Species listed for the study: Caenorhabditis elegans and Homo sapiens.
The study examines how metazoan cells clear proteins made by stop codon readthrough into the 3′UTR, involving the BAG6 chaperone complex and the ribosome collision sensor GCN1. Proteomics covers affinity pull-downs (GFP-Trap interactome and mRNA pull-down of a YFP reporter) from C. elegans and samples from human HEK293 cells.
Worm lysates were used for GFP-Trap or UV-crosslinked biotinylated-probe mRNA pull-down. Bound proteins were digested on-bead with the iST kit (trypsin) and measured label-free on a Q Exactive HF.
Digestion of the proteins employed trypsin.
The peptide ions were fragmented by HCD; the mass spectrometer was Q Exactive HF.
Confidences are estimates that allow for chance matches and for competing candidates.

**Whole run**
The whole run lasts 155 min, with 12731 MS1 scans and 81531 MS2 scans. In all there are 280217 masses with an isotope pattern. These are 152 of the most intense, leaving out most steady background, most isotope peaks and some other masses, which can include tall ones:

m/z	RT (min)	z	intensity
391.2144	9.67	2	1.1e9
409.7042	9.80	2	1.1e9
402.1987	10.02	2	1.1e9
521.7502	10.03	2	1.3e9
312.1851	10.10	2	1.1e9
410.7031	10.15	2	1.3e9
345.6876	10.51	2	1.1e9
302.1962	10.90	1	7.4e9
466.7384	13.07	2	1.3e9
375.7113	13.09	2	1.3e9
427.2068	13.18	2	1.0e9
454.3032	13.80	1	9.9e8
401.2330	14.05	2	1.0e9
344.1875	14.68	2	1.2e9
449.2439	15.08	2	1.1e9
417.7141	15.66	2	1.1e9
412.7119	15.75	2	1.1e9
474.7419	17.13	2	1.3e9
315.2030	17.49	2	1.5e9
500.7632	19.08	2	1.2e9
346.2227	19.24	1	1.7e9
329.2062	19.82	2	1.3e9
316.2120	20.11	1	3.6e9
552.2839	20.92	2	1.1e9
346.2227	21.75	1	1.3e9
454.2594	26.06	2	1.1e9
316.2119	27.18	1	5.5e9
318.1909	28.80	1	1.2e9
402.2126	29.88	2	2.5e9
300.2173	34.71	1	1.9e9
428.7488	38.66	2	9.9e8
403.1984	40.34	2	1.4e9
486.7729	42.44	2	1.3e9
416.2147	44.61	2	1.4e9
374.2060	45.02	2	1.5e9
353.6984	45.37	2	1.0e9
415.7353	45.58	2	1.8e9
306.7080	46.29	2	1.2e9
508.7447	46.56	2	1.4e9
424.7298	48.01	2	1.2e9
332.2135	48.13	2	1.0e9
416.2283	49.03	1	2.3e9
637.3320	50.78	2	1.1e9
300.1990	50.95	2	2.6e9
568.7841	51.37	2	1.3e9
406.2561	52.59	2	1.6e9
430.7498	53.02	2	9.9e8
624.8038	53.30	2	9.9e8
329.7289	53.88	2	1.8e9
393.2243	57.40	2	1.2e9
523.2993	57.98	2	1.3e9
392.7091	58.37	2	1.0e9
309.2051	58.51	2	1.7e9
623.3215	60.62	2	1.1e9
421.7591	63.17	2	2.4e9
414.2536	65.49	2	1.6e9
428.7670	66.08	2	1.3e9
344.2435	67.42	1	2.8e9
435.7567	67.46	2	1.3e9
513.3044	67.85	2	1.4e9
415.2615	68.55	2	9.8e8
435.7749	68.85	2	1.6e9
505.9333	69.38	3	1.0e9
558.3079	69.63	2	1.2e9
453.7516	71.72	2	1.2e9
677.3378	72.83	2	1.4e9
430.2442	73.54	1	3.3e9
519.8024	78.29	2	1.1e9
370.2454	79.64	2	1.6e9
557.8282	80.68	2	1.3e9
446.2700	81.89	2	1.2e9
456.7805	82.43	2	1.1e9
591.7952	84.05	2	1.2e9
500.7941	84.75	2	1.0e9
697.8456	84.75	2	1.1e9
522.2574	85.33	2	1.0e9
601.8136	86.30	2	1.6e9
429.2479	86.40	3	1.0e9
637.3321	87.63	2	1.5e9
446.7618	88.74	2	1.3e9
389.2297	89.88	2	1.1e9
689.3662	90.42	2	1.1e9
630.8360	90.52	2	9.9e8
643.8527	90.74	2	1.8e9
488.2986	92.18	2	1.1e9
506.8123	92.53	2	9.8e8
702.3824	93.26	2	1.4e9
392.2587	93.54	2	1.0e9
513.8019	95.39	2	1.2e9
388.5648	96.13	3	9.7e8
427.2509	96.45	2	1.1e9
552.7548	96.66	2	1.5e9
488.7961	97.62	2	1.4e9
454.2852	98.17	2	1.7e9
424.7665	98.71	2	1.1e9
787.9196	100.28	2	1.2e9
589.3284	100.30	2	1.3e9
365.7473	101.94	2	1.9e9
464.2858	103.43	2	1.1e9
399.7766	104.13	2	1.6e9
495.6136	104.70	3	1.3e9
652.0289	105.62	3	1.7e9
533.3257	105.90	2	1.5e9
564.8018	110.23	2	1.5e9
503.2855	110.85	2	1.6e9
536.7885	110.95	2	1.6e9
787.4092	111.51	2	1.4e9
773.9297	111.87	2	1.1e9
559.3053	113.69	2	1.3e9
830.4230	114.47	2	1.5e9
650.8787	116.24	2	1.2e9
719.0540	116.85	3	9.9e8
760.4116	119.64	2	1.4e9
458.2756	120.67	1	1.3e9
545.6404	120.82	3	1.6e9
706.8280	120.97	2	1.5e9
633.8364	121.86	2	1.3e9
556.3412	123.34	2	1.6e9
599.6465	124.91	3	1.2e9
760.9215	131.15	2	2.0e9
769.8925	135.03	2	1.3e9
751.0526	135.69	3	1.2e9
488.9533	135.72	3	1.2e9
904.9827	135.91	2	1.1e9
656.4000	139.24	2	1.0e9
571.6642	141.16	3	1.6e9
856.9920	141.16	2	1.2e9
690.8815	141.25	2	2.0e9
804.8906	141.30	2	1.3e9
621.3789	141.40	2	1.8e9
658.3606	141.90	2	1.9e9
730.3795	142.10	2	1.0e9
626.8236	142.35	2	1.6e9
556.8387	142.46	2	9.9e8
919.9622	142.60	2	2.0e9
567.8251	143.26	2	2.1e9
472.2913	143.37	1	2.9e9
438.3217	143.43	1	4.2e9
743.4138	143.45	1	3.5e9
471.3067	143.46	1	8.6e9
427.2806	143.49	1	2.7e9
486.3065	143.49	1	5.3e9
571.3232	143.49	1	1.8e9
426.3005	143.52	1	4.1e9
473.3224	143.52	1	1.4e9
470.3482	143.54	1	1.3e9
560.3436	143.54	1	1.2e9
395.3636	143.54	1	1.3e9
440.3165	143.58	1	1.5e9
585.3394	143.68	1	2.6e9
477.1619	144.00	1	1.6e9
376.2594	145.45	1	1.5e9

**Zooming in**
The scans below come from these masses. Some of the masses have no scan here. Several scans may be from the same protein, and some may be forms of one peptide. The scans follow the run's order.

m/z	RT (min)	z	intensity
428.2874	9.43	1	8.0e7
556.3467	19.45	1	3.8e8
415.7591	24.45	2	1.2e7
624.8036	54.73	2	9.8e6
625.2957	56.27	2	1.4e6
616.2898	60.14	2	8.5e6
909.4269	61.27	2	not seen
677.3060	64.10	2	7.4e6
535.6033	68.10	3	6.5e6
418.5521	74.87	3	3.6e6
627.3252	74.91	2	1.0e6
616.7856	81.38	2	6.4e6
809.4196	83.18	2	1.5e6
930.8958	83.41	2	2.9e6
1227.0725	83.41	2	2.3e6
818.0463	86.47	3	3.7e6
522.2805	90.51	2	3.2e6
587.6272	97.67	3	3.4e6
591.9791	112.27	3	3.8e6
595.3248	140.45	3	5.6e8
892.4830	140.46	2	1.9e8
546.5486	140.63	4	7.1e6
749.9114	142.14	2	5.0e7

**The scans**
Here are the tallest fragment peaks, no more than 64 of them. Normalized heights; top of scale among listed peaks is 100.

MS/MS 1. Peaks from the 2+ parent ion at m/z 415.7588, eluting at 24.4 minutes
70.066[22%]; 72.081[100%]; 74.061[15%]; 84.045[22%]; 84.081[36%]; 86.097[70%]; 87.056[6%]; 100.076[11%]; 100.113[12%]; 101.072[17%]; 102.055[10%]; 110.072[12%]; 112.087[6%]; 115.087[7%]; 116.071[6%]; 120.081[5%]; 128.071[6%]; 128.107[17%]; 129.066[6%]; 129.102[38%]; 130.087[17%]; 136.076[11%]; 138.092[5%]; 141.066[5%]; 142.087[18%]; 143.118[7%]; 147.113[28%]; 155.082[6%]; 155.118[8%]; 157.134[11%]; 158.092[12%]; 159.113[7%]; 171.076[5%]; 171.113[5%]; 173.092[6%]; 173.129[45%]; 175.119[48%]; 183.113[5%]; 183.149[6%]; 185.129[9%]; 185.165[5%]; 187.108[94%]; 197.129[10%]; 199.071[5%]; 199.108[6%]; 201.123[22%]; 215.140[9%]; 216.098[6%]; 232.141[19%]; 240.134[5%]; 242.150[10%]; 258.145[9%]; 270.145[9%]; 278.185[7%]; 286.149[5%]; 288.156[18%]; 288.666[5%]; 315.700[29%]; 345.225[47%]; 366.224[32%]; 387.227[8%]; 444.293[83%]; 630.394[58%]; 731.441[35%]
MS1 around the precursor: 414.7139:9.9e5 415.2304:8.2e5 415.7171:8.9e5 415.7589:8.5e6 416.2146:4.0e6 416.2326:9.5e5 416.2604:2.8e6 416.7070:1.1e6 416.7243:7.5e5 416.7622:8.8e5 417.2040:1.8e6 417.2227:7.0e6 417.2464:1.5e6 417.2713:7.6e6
What each peak is: 175.119 [y1 +R], 232.141 [y2 +G], 345.225 [y3 +I], 444.293 [y4 +V], 630.394 [y5 +K[+58.0055]], 315.700 [y5 2+], 731.441 [y6 +T], 366.224 [y6 2+], 201.123 [b2 +VT], 387.227 [b3 +K[+58.0055]], 158.092 [y1-NH3], 183.113 [b2-H2O], 173.129 [a2], 143.118 [internal-IG-CO], 171.113 [internal-IG], 270.145 [internal-TK[+58.0055]-H2O], 288.156 [internal-TK[+58.0055]], 72.081 [imm V], 74.061 [imm T], 86.097 [imm L/I], 112.087 [imm R-NH3]
Match: VTK[+58.0055]VIGR
Assignment confidence: moderate
Source protein: Small ribosomal subunit protein eS28 (rps-28, Q95Y04) (or a close relative), if the peptide is right

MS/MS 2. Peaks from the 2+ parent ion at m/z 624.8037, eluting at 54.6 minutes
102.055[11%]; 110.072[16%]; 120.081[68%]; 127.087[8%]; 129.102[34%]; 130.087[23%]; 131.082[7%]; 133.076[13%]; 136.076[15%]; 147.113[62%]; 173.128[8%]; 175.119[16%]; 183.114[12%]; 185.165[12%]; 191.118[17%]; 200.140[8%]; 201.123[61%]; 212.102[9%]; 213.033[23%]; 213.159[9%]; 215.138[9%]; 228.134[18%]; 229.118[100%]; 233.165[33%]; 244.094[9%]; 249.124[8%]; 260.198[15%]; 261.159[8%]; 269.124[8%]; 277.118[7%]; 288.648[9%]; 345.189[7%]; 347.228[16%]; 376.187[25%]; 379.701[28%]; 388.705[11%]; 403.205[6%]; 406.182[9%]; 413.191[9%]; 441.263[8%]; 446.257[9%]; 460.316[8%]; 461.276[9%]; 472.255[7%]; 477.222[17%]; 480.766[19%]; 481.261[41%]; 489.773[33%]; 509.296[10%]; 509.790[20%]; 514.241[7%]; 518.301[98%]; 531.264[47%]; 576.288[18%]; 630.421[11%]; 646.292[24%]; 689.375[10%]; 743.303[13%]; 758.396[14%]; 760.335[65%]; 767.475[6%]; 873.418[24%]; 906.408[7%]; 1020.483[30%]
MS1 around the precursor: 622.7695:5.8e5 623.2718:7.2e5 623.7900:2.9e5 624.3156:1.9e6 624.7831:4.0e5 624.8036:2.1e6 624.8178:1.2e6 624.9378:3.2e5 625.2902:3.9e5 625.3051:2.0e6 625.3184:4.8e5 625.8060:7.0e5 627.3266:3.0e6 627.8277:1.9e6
What each peak is: 175.119 [y1 +R], 403.205 [y3 +NN], 531.264 [y4 +Q], 646.292 [y5 +D], 760.335 [y6 +N], 873.418 [y7 +I], 1020.483 [y8 +F], 229.118 [b2 +VE], 376.187 [b3 +F], 514.241 [y4-NH3], 743.303 [y6-NH3], 201.123 [a2], 102.055 [imm E], 120.081 [imm F]
Match: VEFINDQNNR
Assignment confidence: very strong
Source protein: Small ribosomal subunit protein eS28 (rps-28, Q95Y04)

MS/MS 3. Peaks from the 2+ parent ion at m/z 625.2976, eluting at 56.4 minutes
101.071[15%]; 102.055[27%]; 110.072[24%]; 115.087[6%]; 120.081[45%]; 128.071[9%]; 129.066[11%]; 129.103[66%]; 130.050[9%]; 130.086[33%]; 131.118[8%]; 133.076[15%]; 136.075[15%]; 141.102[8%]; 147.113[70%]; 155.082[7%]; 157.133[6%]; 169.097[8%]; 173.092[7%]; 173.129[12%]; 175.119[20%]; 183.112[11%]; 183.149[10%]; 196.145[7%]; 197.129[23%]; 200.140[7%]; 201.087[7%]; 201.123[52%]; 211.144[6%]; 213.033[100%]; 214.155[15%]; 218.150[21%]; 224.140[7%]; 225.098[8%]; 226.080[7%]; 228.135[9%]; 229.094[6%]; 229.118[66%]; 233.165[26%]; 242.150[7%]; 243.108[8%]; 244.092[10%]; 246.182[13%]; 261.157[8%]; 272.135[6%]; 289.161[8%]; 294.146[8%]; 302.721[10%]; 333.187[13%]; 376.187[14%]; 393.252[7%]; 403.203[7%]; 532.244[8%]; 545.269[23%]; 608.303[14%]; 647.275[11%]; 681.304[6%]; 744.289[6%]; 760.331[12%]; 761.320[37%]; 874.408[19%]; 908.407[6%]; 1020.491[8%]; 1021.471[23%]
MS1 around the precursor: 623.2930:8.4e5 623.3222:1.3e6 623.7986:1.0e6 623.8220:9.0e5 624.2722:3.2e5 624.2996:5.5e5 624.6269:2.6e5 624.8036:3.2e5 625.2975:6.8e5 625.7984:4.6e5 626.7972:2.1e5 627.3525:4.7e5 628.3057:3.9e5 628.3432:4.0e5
Compared with scan 2, the neutral mass is about 0.99 Da heavier. The peaks in common include scan 2's b2, b3, y1 and y3. Moved by the same mass: that scan's y4 to 532.244, y5 to 647.275, y6 to 761.320, y7 to 874.408, y8 to 1021.471.
What each peak is: 175.119 [y1 +R], 289.161 [y2 +N], 403.203 [y3 +N], 532.244 [y4 +Q[+0.9840]], 647.275 [y5 +D], 761.320 [y6 +N], 874.408 [y7 +I], 1021.471 [y8 +F], 229.118 [b2 +VE], 376.187 [b3 +F], 272.135 [y2-NH3], 744.289 [y6-NH3], 201.123 [a2], 102.055 [imm E], 120.081 [imm F]
Match: VEFINDQ[+0.9840]NNR
Assignment confidence: moderate
Other possibilities: VEFINDQN[+0.9840]NR (very weak)
Source protein: Small ribosomal subunit protein eS28 (rps-28, Q95Y04)

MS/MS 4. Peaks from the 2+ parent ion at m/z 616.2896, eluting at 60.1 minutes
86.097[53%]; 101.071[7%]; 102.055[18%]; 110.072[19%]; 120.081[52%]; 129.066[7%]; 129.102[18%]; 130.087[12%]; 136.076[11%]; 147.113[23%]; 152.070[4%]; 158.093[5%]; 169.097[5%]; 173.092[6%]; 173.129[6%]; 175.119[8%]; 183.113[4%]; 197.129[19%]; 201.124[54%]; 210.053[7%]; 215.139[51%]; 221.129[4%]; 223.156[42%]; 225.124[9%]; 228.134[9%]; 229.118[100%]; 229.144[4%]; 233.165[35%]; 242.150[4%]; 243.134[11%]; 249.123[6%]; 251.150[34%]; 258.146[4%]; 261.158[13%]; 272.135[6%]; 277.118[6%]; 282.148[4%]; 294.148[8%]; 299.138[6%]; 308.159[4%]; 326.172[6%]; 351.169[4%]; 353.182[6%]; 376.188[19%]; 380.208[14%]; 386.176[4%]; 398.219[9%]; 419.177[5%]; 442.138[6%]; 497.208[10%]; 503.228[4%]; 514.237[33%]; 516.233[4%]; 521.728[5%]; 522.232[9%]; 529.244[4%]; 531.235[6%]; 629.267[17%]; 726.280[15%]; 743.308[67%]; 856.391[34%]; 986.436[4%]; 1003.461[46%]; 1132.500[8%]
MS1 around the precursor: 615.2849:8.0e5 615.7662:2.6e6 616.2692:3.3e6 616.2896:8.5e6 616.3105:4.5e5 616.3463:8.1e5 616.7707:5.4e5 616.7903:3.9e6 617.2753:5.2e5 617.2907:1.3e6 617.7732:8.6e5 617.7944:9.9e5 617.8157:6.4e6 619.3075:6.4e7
What each peak is: 175.119 [y1 +R], 272.135 [y2 +N[-17.0265]], 386.176 [y3 +N], 514.237 [y4 +Q], 629.267 [y5 +D], 743.308 [y6 +N], 856.391 [y7 +I], 1003.461 [y8 +F], 1132.500 [y9 +E], 229.118 [b2 +VE], 376.188 [b3 +F], 158.093 [y1-NH3], 497.208 [y4-NH3], 726.280 [y6-NH3], 986.436 [y8-NH3], 201.124 [a2], 228.134 [internal-IN], 233.165 [internal-FI-CO], 249.123 [internal-EF-CO], 261.158 [internal-FI], 277.118 [internal-EF], 86.097 [imm L/I], 101.071 [imm Q], 102.055 [imm E], 120.081 [imm F]
Match: VEFINDQNN[-17.0265]R
Assignment confidence: weak
Other possibilities: VEFINDQN[-17.0265]NR (very weak)
Source protein: Small ribosomal subunit protein eS28 (rps-28, Q95Y04), if the peptide is right

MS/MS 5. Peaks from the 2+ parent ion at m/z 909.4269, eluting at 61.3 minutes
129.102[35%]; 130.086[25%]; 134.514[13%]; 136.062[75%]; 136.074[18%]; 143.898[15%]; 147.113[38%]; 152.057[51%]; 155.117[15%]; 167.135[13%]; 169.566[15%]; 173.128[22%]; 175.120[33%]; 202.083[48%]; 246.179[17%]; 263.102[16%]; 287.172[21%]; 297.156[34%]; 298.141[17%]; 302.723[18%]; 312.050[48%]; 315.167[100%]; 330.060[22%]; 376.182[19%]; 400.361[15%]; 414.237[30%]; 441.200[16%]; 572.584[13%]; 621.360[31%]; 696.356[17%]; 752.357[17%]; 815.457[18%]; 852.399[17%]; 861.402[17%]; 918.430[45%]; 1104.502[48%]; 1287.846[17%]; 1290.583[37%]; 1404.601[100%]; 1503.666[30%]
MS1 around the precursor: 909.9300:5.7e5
What each peak is: 147.113 [y1 +K], 861.402 [y7], 918.430 [y8 +G], 1104.502 [y9 +W], 1290.583 [y11 +GE], 1404.601 [y12 +N], 1503.666 [y13 +V], 752.357 [y13 2+], 852.399 [y15 2+ +SL], 202.083 [b2 +NS], 315.167 [b3 +L], 414.237 [b4 +V], 129.102 [y1-H2O], 130.086 [y1-NH3], 297.156 [b3-H2O], 298.141 [b3-NH3], 287.172 [a3]
Match: NSLVNGEWGNEEREGK
Assignment confidence: very strong
Source protein: 32 kDa beta-galactoside-binding lectin lec-3 (lec-3, Q09581)

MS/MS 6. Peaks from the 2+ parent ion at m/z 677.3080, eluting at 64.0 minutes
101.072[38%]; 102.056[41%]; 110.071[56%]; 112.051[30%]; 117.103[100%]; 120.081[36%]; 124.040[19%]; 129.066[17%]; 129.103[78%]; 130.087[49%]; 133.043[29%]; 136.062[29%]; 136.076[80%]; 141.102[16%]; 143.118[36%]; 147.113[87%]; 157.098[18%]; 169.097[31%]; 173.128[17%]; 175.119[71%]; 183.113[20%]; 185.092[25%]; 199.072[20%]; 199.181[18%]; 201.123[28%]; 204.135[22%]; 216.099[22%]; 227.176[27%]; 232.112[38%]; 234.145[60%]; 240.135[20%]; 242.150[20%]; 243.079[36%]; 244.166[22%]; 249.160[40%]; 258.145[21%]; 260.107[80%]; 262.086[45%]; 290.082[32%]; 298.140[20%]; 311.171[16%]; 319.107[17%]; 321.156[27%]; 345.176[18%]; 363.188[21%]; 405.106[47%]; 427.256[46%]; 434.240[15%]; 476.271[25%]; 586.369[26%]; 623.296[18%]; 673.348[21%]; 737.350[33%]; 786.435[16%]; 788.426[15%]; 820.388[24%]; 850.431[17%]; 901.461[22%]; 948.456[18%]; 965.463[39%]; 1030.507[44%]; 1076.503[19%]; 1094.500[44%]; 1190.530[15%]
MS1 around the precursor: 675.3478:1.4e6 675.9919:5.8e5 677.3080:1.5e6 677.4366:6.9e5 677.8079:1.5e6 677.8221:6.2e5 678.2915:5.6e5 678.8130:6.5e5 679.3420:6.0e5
What each peak is: 147.113 [y1 +K], 234.145 [y2 +S], 363.188 [y3 +E], 476.271 [y4 +L], 737.350 [y6 +NM[+15.9949]], 850.431 [y7 +L], 965.463 [y8 +D], 1094.500 [y9 +E], 260.107 [b2 +VC[+57.0215]], 129.103 [y1-H2O], 130.087 [y1-NH3], 345.176 [y3-H2O], 673.348 [y6-CH4SO], 786.435 [y7-CH4SO], 901.461 [y8-CH4SO], 1030.507 [y9-CH4SO], 1076.503 [y9-H2O], 1190.530 [y10-CH4SO], 232.112 [a2], 405.106 [internal-C[+57.0215]ED], 102.056 [imm E], 133.043 [imm C(cam)]
Match: VC[+57.0215]EDLNM[+15.9949]LESK
Assignment confidence: very strong
Source protein: Propionyl-CoA carboxylase beta chain, mitochondrial (pccb-1, Q20676)

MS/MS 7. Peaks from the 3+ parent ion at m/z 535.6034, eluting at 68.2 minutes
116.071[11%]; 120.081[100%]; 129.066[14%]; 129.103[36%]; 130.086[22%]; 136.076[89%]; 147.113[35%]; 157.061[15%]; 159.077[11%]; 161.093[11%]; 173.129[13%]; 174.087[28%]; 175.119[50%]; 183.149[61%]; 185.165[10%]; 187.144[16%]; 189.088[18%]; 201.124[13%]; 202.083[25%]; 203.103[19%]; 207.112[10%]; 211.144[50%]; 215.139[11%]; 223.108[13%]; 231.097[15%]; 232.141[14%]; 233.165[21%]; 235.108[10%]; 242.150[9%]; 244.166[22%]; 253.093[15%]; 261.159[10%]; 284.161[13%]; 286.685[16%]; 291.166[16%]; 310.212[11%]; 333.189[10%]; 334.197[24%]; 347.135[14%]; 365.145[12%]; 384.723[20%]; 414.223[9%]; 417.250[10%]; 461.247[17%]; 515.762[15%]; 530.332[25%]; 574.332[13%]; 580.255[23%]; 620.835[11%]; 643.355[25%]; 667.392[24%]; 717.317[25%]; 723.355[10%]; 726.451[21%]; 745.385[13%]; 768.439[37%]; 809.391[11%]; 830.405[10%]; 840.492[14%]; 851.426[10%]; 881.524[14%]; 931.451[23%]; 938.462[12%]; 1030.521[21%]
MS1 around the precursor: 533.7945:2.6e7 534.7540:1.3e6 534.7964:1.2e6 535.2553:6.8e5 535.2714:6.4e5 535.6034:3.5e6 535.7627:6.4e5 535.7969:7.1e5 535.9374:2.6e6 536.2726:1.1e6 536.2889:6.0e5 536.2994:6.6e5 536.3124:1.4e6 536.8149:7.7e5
What each peak is: 147.113 [y1 +K], 291.166 [y3 +GS], 580.255 [y6 +SSD], 717.317 [y7 +H], 830.405 [y8 +L], 931.451 [y9 +T], 1030.521 [y10 +V], 515.762 [y10 2+], 620.835 [y12 2+ +PI], 414.223 [y12 3+], 202.083 [b2 +NS], 365.145 [b3 +Y], 129.103 [y1-H2O], 130.086 [y1-NH3], 347.135 [b3-H2O], 174.087 [a2], 310.212 [internal-PIV], 136.076 [imm Y]
Match: NSYPIVTLHSSDGSK
Assignment confidence: very strong
Source protein: Late endosomal/lysosomal adaptor and MAPK and MTOR activator 5 (lmtr-5, O17268)

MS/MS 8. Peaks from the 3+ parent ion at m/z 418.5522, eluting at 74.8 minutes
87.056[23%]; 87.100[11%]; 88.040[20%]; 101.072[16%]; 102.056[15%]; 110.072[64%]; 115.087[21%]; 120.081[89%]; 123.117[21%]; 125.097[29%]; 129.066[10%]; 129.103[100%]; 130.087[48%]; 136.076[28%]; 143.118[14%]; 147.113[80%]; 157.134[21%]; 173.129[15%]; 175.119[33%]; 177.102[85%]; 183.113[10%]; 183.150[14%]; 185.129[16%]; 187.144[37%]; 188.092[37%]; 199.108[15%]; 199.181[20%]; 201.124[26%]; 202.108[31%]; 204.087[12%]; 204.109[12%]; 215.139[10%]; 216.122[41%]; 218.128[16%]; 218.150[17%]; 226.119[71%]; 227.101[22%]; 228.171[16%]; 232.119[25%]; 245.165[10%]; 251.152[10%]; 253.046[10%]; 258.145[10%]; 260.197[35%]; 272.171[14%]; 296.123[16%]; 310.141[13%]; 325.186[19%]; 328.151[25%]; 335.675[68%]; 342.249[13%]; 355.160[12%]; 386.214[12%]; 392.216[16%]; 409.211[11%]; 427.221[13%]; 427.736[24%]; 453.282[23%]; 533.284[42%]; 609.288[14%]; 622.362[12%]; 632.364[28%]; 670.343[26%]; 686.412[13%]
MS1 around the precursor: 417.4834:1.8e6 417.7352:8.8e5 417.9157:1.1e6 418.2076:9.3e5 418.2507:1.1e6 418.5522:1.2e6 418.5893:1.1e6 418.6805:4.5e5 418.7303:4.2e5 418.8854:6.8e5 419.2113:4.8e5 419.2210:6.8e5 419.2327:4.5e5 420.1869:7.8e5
What each peak is: 175.119 [y1 +R], 272.171 [y2 +P], 386.214 [y3 +N], 533.284 [y4 +F], 670.343 [y5 +H], 335.675 [y5 2+], 392.216 [y6 2+ +L], 427.736 [y7 2+ +A], 87.056 [a1], 88.040 [imm D], 110.072 [imm H], 120.081 [imm F]
Match: NGDIALHFNPR
Assignment confidence: very strong
Source protein: 32 kDa beta-galactoside-binding lectin lec-3 (lec-3, Q09581)

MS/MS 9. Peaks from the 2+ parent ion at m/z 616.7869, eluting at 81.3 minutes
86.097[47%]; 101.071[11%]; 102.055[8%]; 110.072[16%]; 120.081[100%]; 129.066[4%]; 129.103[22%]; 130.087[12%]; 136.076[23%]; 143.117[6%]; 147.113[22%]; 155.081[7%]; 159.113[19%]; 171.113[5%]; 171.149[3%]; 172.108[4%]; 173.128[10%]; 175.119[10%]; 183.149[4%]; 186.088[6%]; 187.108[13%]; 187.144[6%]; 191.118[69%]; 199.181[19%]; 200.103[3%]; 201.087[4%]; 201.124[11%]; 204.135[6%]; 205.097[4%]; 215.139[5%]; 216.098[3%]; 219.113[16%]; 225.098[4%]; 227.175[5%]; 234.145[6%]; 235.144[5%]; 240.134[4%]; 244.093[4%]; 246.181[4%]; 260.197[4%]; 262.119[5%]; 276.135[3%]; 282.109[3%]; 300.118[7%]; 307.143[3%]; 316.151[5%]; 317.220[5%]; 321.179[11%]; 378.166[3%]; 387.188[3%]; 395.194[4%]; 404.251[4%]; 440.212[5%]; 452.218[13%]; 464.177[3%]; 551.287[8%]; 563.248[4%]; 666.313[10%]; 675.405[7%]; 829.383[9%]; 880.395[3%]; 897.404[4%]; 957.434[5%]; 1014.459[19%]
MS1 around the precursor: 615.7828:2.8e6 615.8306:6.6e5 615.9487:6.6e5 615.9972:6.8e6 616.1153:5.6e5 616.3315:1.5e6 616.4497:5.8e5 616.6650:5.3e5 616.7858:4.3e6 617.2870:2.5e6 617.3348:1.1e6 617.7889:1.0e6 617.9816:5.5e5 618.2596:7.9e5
What each peak is: 147.113 [y1 +K], 234.145 [y2 +S], 321.179 [y3 +S], 452.218 [y4 +M], 551.287 [y5 +V], 666.313 [y6 +D], 829.383 [y7 +Y], 957.434 [y9 +GA], 1014.459 [y10 +G], 219.113 [b2 +AF], 276.135 [b3 +G], 129.103 [y1-H2O], 130.087 [y1-NH3], 191.118 [a2], 101.071 [internal-GA-CO], 129.066 [internal-GA], 186.088 [internal-GGA], 205.097 [internal-FG], 262.119 [internal-FGG], 378.166 [internal-YDV], 120.081 [imm F], 136.076 [imm Y]
Match: AFGGAYDVMSSK
Assignment confidence: very strong
Source protein: Propionyl-CoA carboxylase beta chain, mitochondrial (pccb-1, Q20676)

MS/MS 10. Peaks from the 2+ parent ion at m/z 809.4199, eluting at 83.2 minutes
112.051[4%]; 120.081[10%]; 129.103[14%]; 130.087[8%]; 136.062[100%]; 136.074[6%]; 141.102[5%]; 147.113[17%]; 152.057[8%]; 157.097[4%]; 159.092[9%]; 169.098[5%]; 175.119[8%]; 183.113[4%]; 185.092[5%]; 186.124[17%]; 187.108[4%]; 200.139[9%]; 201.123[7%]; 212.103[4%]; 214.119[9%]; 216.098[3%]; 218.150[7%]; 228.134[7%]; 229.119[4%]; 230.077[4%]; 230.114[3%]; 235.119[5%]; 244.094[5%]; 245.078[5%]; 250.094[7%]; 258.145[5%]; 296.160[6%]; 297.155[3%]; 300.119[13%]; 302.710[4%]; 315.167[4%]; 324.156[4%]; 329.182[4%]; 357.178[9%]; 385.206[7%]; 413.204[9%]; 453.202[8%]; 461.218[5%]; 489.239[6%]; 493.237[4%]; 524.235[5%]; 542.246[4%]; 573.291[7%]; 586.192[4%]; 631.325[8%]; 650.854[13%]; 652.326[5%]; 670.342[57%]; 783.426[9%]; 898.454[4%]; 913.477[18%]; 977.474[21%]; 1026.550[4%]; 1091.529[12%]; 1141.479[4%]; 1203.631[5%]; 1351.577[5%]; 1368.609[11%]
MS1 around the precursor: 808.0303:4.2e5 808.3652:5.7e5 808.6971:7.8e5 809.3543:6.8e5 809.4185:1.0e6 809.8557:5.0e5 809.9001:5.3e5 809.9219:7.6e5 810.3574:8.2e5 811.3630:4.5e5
What each peak is: 147.113 [y1 +K], 977.474 [y9], 489.239 [y9 2+], 1203.631 [y11 +LL], 214.119 [b2 +NV], 129.103 [y1-H2O], 130.087 [y1-NH3], 258.145 [y2-NH3], 913.477 [y9-CH4SO], 186.124 [a2]
Match: NVGGSLLPM[+15.9949]ASNSVQK
Assignment confidence: strong
Source protein: Embryonic developmental protein tofu-6 (tofu-6, Q09293)

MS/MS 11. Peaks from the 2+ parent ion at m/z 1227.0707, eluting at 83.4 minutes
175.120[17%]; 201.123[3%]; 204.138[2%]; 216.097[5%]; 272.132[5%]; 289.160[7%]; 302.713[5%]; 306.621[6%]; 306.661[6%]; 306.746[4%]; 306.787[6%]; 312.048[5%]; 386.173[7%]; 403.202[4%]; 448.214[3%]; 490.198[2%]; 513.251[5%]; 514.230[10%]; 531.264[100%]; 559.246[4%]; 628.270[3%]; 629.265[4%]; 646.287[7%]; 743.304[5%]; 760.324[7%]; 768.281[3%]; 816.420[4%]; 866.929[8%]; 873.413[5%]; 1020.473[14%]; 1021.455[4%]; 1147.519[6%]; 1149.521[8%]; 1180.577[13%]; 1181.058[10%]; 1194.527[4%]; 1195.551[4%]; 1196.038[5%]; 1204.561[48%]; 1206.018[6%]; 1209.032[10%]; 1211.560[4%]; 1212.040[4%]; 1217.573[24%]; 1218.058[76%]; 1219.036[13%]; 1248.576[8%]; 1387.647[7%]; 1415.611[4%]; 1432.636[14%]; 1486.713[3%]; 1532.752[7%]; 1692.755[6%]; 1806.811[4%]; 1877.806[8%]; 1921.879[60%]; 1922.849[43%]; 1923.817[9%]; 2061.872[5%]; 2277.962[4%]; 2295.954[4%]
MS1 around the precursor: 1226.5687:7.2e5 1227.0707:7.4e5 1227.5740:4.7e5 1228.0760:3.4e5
What each peak is: 175.120 [y1 +R], 289.160 [y2 +N], 403.202 [y3 +N], 531.264 [y4 +Q], 646.287 [y5 +D], 760.324 [y6 +N], 873.413 [y7 +I], 1020.473 [y8 +F], 1149.521 [y9 +E], 1248.576 [y10 +V], 1147.519 [y19 2+], 559.246 [b6], 1204.561 [b11], 1432.636 [b13 +VE], 1806.811 [b16 +FIN], 1921.879 [b17 +D], 2277.962 [b20 +QNN], 272.132 [y2-NH3], 386.173 [y3-NH3], 513.251 [y4-H2O], 514.230 [y4-NH3], 628.270 [y5-H2O], 629.265 [y5-NH3], 743.304 [y6-NH3], 1387.647 [y11-NH3], 1486.713 [y12-NH3], 1415.611 [b13-NH3], 1217.573 [parent-H2O 2+], 1218.058 [parent-NH3 2+], 216.097 [internal-SQ], 490.198 [internal-C[+57.0215]TQ[+0.9840]V]
Match: TGSQGQC[+57.0215]TQ[+0.9840]VRVEFINDQNNR isolated at M+1
Assignment confidence: very weak
Other possibilities: TGSQGQ[+0.9840]C[+57.0215]TQVRVEFINDQNNR isolated at M+1 (very weak); TGSQ[+0.9840]GQC[+57.0215]TQVRVEFINDQNNR isolated at M+1 (very weak)
Source protein: Small ribosomal subunit protein eS28 (rps-28, Q95Y04)

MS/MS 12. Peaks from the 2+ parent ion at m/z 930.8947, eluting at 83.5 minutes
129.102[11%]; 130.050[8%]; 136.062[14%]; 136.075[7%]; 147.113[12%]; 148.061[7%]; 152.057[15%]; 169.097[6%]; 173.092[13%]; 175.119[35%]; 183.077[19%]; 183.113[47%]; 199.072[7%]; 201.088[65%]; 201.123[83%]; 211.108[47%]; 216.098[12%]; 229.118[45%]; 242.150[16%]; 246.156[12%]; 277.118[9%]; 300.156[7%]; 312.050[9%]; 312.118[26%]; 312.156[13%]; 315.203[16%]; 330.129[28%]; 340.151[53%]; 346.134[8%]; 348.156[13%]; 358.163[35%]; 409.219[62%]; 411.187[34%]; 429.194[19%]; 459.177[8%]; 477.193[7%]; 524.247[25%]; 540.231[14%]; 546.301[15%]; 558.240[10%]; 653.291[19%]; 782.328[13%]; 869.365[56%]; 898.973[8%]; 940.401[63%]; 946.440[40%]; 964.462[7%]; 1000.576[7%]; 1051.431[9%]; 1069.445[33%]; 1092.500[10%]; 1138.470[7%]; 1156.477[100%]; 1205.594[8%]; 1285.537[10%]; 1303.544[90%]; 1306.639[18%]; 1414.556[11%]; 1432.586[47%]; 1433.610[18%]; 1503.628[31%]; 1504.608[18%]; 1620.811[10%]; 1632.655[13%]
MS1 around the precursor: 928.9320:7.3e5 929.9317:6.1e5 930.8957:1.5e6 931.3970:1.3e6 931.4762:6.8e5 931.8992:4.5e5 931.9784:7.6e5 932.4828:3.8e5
What each peak is: 175.119 [y1 +R], 246.156 [y2 +A], 409.219 [y3 +Y], 524.247 [y4 +D], 653.291 [y5 +E], 782.328 [y6 +E], 869.365 [y7 +S], 940.401 [y8 +A], 1069.445 [y9 +E], 1156.477 [y10 +S], 1303.544 [y11 +F], 1432.586 [y12 +E], 1503.628 [y13 +A], 1632.655 [y14 +E], 229.118 [b2 +EV], 358.163 [b3 +E], 429.194 [b4 +A], 558.240 [b5 +E], 1051.431 [y9-H2O], 1138.470 [y10-H2O], 1285.537 [y11-H2O], 211.108 [b2-H2O], 340.151 [b3-H2O], 411.187 [b4-H2O], 540.231 [b5-H2O], 201.123 [a2], 173.092 [internal-EA-CO], 183.077 [internal-EA-H2O], 201.088 [internal-EA], 277.118 [internal-EF], 300.156 [internal-VEA], 312.118 [internal-EAE-H2O], 330.129 [internal-EAE], 348.156 [internal-AEF], 136.075 [imm Y]
Match: EVEAEFSEASEEDYAR
Assignment confidence: very strong
Source protein: Ribosome assembly factor mrt4 (CELE_F10E7.5, Q19302)

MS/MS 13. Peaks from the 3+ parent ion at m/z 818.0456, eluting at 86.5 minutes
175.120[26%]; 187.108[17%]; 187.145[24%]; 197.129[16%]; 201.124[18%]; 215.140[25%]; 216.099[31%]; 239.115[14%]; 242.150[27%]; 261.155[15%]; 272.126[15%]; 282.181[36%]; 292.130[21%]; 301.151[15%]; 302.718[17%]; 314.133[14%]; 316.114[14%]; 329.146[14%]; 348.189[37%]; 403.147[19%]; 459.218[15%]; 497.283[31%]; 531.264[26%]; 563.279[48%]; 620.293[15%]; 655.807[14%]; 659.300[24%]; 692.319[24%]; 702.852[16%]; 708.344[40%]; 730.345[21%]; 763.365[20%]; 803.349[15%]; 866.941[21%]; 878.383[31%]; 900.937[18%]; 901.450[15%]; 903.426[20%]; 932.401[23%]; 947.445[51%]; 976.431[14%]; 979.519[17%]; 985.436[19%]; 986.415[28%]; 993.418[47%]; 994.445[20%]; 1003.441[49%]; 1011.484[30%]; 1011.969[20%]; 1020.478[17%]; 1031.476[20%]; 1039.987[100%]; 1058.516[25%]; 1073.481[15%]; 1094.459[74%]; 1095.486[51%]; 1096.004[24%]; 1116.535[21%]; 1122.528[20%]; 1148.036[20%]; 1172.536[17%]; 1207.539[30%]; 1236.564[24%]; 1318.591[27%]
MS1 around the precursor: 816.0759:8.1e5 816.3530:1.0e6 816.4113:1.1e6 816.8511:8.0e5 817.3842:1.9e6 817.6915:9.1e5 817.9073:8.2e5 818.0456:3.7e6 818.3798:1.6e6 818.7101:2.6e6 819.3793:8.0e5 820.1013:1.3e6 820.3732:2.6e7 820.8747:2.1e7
What each peak is: 348.189 [y3 +NSK], 563.279 [y5 +SQ], 692.319 [y6 +E], 763.365 [y7 +A], 878.383 [y8 +D], 993.418 [y9 +D], 1094.459 [y10 +T], 1207.539 [y11 +L], 976.431 [y18 2+], 215.140 [b2 +IT], 803.349 [b9], 932.401 [b10 +E], 1003.441 [b11 +A], 1116.535 [b12 +I], 459.218 [y4-NH3], 1318.591 [y12-NH3], 659.300 [y12-H2O 2+], 197.129 [b2-H2O], 985.436 [b11-H2O], 986.415 [b11-NH3], 187.145 [a2], 216.099 [internal-TGG], 316.114 [internal-DEA], 403.147 [internal-SDEA]
Match: ITGGGNTSDEAIQLTDDAESQNSK isolated at M+1
Assignment confidence: strong

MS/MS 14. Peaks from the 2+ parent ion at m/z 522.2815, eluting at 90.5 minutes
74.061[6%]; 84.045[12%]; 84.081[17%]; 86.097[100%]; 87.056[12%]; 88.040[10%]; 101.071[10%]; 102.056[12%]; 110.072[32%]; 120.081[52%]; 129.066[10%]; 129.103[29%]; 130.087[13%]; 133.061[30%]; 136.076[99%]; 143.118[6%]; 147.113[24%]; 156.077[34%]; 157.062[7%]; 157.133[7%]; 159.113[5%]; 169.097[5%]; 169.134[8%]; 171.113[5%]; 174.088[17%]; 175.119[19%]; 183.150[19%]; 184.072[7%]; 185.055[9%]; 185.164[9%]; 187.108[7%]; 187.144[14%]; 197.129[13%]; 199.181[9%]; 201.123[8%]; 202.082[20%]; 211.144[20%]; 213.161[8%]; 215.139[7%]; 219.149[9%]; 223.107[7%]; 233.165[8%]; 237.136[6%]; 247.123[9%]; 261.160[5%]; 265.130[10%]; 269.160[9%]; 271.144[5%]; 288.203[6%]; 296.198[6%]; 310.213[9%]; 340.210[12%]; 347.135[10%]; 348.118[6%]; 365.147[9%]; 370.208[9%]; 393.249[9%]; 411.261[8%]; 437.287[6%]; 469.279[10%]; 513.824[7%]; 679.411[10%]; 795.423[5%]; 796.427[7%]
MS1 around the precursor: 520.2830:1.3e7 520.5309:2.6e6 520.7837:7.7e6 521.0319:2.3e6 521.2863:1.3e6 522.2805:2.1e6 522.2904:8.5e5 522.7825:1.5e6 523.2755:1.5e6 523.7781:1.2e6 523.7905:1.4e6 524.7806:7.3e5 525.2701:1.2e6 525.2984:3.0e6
Compared with scan 7, this peptide measures about 561.24 Da lighter. The peaks in common include scan 7's b2 and b3. Shifted by that mass, divided by the ion's charge: scan 7's y7 to 156.077 (y1 here), y8 to 269.160 (y2 here), y9 to 370.208 (y3 here), y10 to 469.279 (y4 here), y12 2+ to 340.210 (y6 2+ here).
What each peak is: 156.077 [y1 +H], 269.160 [y2 +L], 370.208 [y3 +T], 469.279 [y4 +V], 679.411 [y6 +PI], 340.210 [y6 2+], 202.082 [b2 +NS], 365.147 [b3 +Y], 184.072 [b2-H2O], 185.055 [b2-NH3], 347.135 [b3-H2O], 348.118 [b3-NH3], 87.056 [a1], 174.088 [a2], 183.150 [internal-PI-CO], 185.164 [internal-IV-CO], 187.144 [internal-TL-CO], 197.129 [internal-TL-H2O], 201.123 [internal-VT], 211.144 [internal-PI], 213.161 [internal-IV], 215.139 [internal-TL], 310.213 [internal-PIV], 411.261 [internal-PIVT], 74.061 [imm T], 86.097 [imm L/I], 110.072 [imm H], 136.076 [imm Y]
Match: NSYPIVTLH
Assignment confidence: very strong
Source protein: Late endosomal/lysosomal adaptor and MAPK and MTOR activator 5 (lmtr-5, O17268)

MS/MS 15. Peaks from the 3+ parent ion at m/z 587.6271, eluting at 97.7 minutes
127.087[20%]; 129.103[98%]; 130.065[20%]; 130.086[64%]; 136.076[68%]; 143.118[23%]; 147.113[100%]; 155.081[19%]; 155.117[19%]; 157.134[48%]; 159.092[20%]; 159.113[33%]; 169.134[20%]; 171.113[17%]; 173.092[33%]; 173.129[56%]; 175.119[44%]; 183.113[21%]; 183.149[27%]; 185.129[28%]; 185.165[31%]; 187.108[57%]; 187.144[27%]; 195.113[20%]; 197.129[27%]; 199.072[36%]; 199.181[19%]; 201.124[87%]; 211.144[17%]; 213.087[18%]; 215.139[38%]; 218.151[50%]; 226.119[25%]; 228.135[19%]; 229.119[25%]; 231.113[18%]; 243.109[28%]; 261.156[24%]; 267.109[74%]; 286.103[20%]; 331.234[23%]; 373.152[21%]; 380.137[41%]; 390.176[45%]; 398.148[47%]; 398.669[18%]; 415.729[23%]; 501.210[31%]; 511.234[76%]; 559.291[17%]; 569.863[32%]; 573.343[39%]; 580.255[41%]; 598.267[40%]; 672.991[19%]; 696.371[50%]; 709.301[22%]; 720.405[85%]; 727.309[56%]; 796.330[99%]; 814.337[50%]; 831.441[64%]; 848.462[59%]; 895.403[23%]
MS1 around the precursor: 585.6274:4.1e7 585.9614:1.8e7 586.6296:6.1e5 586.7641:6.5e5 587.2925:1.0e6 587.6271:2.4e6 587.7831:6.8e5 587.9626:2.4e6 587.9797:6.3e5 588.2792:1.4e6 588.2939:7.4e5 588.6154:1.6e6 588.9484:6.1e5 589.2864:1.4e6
What each peak is: 147.113 [y1 +K], 218.151 [y2 +A], 331.234 [y3 +L], 720.405 [y6 +FNQ], 848.462 [y7 +Q], 267.109 [b2 +HE], 398.148 [b3 +M], 511.234 [b4 +L], 598.267 [b5 +S], 727.309 [b6 +E], 814.337 [b7 +S], 129.103 [y1-H2O], 130.086 [y1-NH3], 201.124 [y2-NH3], 831.441 [y7-NH3], 380.137 [b3-H2O], 580.255 [b5-H2O], 709.301 [b6-H2O], 796.330 [b7-H2O], 398.669 [b7-H2O 2+], 895.403 [b8-H2O], 157.134 [internal-LA-CO], 159.113 [internal-SV-CO], 185.129 [internal-LA], 187.108 [internal-SV], 228.135 [internal-VQ], 243.109 [internal-NQ], 390.176 [internal-QFN]
Match: HEMLSESVQFNQLAK
Assignment confidence: very strong
Source protein: Putative syntaxin-5 (syx-5, Q20797)

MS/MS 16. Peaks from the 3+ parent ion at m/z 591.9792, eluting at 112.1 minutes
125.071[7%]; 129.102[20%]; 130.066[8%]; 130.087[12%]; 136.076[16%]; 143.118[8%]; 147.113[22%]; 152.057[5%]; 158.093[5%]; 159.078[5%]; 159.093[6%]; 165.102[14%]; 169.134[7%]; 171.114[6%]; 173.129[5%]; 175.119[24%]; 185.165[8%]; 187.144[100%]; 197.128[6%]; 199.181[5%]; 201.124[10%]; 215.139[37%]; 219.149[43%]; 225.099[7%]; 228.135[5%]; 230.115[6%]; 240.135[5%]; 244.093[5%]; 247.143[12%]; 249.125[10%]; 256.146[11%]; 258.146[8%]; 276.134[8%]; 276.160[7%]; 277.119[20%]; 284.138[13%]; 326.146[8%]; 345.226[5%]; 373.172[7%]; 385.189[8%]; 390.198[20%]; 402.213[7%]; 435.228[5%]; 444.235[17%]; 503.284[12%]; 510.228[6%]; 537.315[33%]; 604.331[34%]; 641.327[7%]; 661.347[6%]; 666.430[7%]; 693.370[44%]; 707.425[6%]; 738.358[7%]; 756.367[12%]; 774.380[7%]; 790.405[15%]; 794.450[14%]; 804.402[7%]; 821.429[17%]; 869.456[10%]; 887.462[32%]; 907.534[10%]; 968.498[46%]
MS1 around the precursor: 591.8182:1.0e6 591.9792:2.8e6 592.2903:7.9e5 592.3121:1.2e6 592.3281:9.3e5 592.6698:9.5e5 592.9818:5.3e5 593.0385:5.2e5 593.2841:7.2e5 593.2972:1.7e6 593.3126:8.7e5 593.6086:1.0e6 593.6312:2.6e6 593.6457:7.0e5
What each peak is: 147.113 [y1 +K], 390.198 [y3 +NE], 503.284 [y4 +L], 604.331 [y5 +T], 790.405 [y6 +W], 247.143 [b2 +FV], 435.228 [b4 +TS], 774.380 [b7 +HTT], 887.462 [b8 +L], 444.235 [b8 2+], 129.102 [y1-H2O], 130.087 [y1-NH3], 258.146 [y2-H2O], 130.066 [y2-NH3 2+], 373.172 [y3-NH3], 661.347 [y11-H2O 2+], 756.367 [b7-H2O], 869.456 [b8-H2O], 219.149 [a2], 326.146 [internal-TSH], 385.189 [internal-PWT], 159.093 [imm W]
Match: FVTSHTTLPWTLNEK
Assignment confidence: very strong
Source protein: PDZ domain-containing protein (CELE_ZK1321.4, G5EDL9)

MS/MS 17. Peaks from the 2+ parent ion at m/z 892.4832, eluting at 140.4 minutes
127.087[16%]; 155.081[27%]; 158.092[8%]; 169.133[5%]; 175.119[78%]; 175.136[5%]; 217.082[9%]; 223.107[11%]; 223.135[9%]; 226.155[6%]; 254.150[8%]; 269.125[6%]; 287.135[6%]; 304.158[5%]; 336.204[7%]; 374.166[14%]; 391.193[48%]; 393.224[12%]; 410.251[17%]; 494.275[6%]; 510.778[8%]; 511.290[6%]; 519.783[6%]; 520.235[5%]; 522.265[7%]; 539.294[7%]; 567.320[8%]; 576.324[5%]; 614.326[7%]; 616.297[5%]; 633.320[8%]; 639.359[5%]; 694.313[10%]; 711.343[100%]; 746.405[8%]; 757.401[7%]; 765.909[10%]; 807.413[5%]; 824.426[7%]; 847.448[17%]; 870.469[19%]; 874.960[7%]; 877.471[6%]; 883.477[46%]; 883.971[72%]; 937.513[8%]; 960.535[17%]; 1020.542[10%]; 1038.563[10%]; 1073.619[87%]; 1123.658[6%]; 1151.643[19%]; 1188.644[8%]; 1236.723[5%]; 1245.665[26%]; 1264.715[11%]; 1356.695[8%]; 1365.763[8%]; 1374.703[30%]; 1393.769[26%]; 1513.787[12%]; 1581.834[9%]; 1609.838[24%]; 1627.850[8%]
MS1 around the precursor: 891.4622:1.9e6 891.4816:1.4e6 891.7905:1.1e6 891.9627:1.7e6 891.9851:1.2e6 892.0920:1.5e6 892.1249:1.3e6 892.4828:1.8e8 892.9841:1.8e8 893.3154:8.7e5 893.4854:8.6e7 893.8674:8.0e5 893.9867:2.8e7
What each peak is: 175.119 [y1 +R], 304.158 [y2 +E], 391.193 [y3 +S], 520.235 [y4 +E], 633.320 [y5 +L], 746.405 [y6 +L], 847.448 [y7 +T], 960.535 [y8 +L], 1073.619 [y9 +I], 1188.644 [y10 +D], 1245.665 [y11 +G], 1374.703 [y12 +E], 765.909 [y13 2+ +R], 155.081 [b2 +GP], 254.150 [b3 +V], 410.251 [b4 +R], 539.294 [b5 +E], 711.343 [b7 +GD], 824.426 [b8 +I], 937.513 [b9 +L], 1038.563 [b10 +T], 519.783 [b10 2+], 1151.643 [b11 +L], 576.324 [b11 2+], 1264.715 [b12 +L], 1393.769 [b13 +E], 1609.838 [b15 +SE], 158.092 [y1-NH3], 287.135 [y2-NH3], 374.166 [y3-NH3], 616.297 [y5-NH3], 614.326 [y11-H2O 2+], 1356.695 [y12-H2O], 1513.787 [y13-NH3], 757.401 [y13-NH3 2+], 393.224 [b4-NH3], 522.265 [b5-NH3], 694.313 [b7-NH3], 1020.542 [b10-H2O], 510.778 [b10-H2O 2+], 567.320 [b11-H2O 2+], 127.087 [a2], 226.155 [a3], 1236.723 [a12], 883.477 [parent-H2O 2+], 883.971 [parent-NH3 2+], 217.082 [internal-ES]
Match: GPVREGDILTLLESER
Assignment confidence: very strong
Source protein: Small ribosomal subunit protein eS28 (rps-28, Q95Y04)

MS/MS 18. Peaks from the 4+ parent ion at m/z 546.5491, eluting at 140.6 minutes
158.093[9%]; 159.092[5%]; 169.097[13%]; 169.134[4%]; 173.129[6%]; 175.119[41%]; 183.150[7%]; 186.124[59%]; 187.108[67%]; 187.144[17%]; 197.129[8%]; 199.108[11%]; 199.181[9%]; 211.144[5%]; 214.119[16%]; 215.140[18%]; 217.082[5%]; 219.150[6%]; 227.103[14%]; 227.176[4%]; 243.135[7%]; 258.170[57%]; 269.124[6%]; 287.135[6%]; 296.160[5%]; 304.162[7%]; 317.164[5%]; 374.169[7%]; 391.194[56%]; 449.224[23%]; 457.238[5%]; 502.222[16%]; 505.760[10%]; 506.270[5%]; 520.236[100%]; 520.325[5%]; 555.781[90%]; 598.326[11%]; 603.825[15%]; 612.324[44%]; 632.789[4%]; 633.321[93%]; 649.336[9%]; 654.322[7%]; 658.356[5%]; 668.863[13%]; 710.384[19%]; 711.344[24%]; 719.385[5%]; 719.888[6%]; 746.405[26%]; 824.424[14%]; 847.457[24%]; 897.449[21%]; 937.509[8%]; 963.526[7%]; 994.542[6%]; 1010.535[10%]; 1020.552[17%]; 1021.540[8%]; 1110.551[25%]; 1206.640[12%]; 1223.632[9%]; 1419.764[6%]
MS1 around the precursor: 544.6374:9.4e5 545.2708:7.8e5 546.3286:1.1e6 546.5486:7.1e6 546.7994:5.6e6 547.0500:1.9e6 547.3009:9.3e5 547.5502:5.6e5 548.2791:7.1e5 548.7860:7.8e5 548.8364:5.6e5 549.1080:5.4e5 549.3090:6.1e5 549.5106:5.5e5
Compared with scan 17, this peptide measures about 399.22 Da heavier. Shared peaks include scan 17's y1, y2, y3, y4, y5, y6 and y7. Shifted by that mass, divided by the ion's charge: that scan's b7 to 1110.551 (b10 here), b8 to 1223.632 (b11 here), b10 2+ to 719.385 (b13 2+ here).
What each peak is: 175.119 [y1 +R], 304.162 [y2 +E], 391.194 [y3 +S], 520.236 [y4 +E], 633.321 [y5 +L], 317.164 [y5 2+], 746.405 [y6 +L], 847.457 [y7 +T], 214.119 [b2 +NV], 457.238 [b4 +K[+58.0055]G], 1110.551 [b10], 555.781 [b10 2+], 1223.632 [b11 +I], 612.324 [b11 2+], 668.863 [b12 2+ +L], 719.385 [b13 2+ +T], 598.326 [b16 3+ +LLE], 158.093 [y1-NH3], 287.135 [y2-NH3], 374.169 [y3-NH3], 502.222 [y4-H2O], 1419.764 [b13-H2O], 710.384 [b13-H2O 2+], 186.124 [a2], 169.134 [internal-PV-CO], 187.144 [internal-LT-CO], 197.129 [internal-PV], 199.181 [internal-IL-CO], 215.140 [internal-LT], 217.082 [internal-ES], 227.176 [internal-IL], 243.135 [internal-LE], 654.322 [internal-PVREGD], 719.888 [b13 2+ M+1]
Match: NVK[+58.0055]GPVREGDILTLLESER
Assignment confidence: moderate
Source protein: Small ribosomal subunit protein eS28 (rps-28, Q95Y04), if the peptide is right

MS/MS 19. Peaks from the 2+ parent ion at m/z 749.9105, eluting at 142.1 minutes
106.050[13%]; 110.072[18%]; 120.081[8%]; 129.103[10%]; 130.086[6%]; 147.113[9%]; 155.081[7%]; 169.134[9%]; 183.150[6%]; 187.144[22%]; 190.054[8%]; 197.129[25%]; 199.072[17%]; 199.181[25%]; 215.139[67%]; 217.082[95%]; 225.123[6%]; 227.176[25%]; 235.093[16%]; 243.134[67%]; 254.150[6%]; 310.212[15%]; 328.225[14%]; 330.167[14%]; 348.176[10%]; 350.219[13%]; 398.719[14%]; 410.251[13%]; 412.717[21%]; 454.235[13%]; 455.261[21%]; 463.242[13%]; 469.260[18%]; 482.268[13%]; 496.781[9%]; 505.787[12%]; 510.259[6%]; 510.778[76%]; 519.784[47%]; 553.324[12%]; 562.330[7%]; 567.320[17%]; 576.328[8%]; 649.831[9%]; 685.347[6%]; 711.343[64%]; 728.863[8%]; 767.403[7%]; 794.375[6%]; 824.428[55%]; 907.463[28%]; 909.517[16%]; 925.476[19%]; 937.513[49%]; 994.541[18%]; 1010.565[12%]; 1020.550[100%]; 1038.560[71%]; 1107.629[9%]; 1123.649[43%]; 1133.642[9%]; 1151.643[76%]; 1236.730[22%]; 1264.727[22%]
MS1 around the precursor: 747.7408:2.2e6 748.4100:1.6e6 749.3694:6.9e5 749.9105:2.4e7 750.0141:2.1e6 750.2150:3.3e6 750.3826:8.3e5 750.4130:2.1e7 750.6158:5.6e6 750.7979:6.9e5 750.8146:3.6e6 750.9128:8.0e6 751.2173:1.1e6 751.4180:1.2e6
Relative to scan 17, this peptide measures about 285.15 Da lighter. Recurring here: that scan's b7, b8, b9, b10, b10 2+, b11, b11 2+ and b12. Shifted by that mass: scan 17's y3 to 106.050 (y1 here), y4 to 235.093 (y2 here), y5 to 348.176 (y3 here).
What each peak is: 106.050 [y1 +S], 235.093 [y2 +E], 348.176 [y3 +L], 155.081 [b2 +GP], 254.150 [b3 +V], 410.251 [b4 +R], 711.343 [b7 +EGD], 824.428 [b8 +I], 412.717 [b8 2+], 937.513 [b9 +L], 469.260 [b9 2+], 1038.560 [b10 +T], 519.784 [b10 2+], 1151.643 [b11 +L], 576.328 [b11 2+], 1264.727 [b12 +L], 217.082 [y2-H2O], 330.167 [y3-H2O], 1020.550 [b10-H2O], 510.778 [b10-H2O 2+], 1133.642 [b11-H2O], 567.320 [b11-H2O 2+], 909.517 [a9], 1010.565 [a10], 1123.649 [a11], 1236.730 [a12], 169.134 [internal-PV-CO], 187.144 [internal-LT-CO], 197.129 [internal-PV], 199.181 [internal-IL-CO], 215.139 [internal-LT], 225.123 [internal-LE-H2O], 227.176 [internal-IL], 243.134 [internal-LE], 310.212 [internal-ILT-H2O], 328.225 [internal-ILT]
Match: GPVREGDILTLLES
Assignment confidence: very strong
Source protein: Small ribosomal subunit protein eS28 (rps-28, Q95Y04)

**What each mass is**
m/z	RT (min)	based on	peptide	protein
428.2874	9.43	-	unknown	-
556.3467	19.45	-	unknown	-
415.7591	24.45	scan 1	VTK[+58.0055]VIGR (uncertain)	rps-28 (or a close relative), if the peptide is right
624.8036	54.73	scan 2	VEFINDQNNR	rps-28
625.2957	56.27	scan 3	VEFINDQ[+0.9840]NNR (site uncertain)	rps-28
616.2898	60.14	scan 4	VEFINDQNN[-17.0265]R (only a guess)	rps-28, if the peptide is right
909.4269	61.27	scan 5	NSLVNGEWGNEEREGK	lec-3
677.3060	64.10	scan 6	VC[+57.0215]EDLNM[+15.9949]LESK	pccb-1
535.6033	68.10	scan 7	NSYPIVTLHSSDGSK	lmtr-5
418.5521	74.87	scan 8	NGDIALHFNPR	lec-3
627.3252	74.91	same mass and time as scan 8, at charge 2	NGDIALHFNPR	lec-3
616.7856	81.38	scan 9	AFGGAYDVMSSK	pccb-1
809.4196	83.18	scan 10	NVGGSLLPM[+15.9949]ASNSVQK	tofu-6
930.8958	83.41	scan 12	EVEAEFSEASEEDYAR	Ribosome assembly factor mrt4 (Q19302)
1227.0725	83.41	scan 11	TGSQGQC[+57.0215]TQ[+0.9840]VRVEFINDQNNR isolated at M+1 (uncertain)	rps-28
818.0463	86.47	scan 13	ITGGGNTSDEAIQLTDDAESQNSK isolated at M+1	-
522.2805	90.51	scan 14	NSYPIVTLH	lmtr-5
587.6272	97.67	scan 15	HEMLSESVQFNQLAK	syx-5
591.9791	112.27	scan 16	FVTSHTTLPWTLNEK	PDZ domain-containing protein (G5EDL9)
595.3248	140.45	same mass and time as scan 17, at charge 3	GPVREGDILTLLESER	rps-28
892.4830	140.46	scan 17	GPVREGDILTLLESER	rps-28
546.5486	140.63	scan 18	NVK[+58.0055]GPVREGDILTLLESER (uncertain)	rps-28, if the peptide is right
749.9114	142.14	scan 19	GPVREGDILTLLES	rps-28

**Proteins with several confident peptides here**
- Scans 2, 3, 11, 17 and 19: 4 peptides of Small ribosomal subunit protein eS28 (rps-28, Q95Y04). These scans cover residues 16-36 and 44-59 of its 65 residues. Scans 1, 4 and 18 may belong here too.
- Scans 5 and 8: 2 peptides of 32 kDa beta-galactoside-binding lectin lec-3 (lec-3, Q09581). These scans cover residues 186-196 and 217-232 of its 297 residues.
- Scans 6 and 9: 2 peptides of Propionyl-CoA carboxylase beta chain, mitochondrial (pccb-1, Q20676). These scans cover residues 430-441 and 512-522 of its 536 residues.
- Scans 7 and 14: 2 peptides of Late endosomal/lysosomal adaptor and MAPK and MTOR activator 5 (lmtr-5, O17268). These scans cover residues 64-78 of its 95 residues.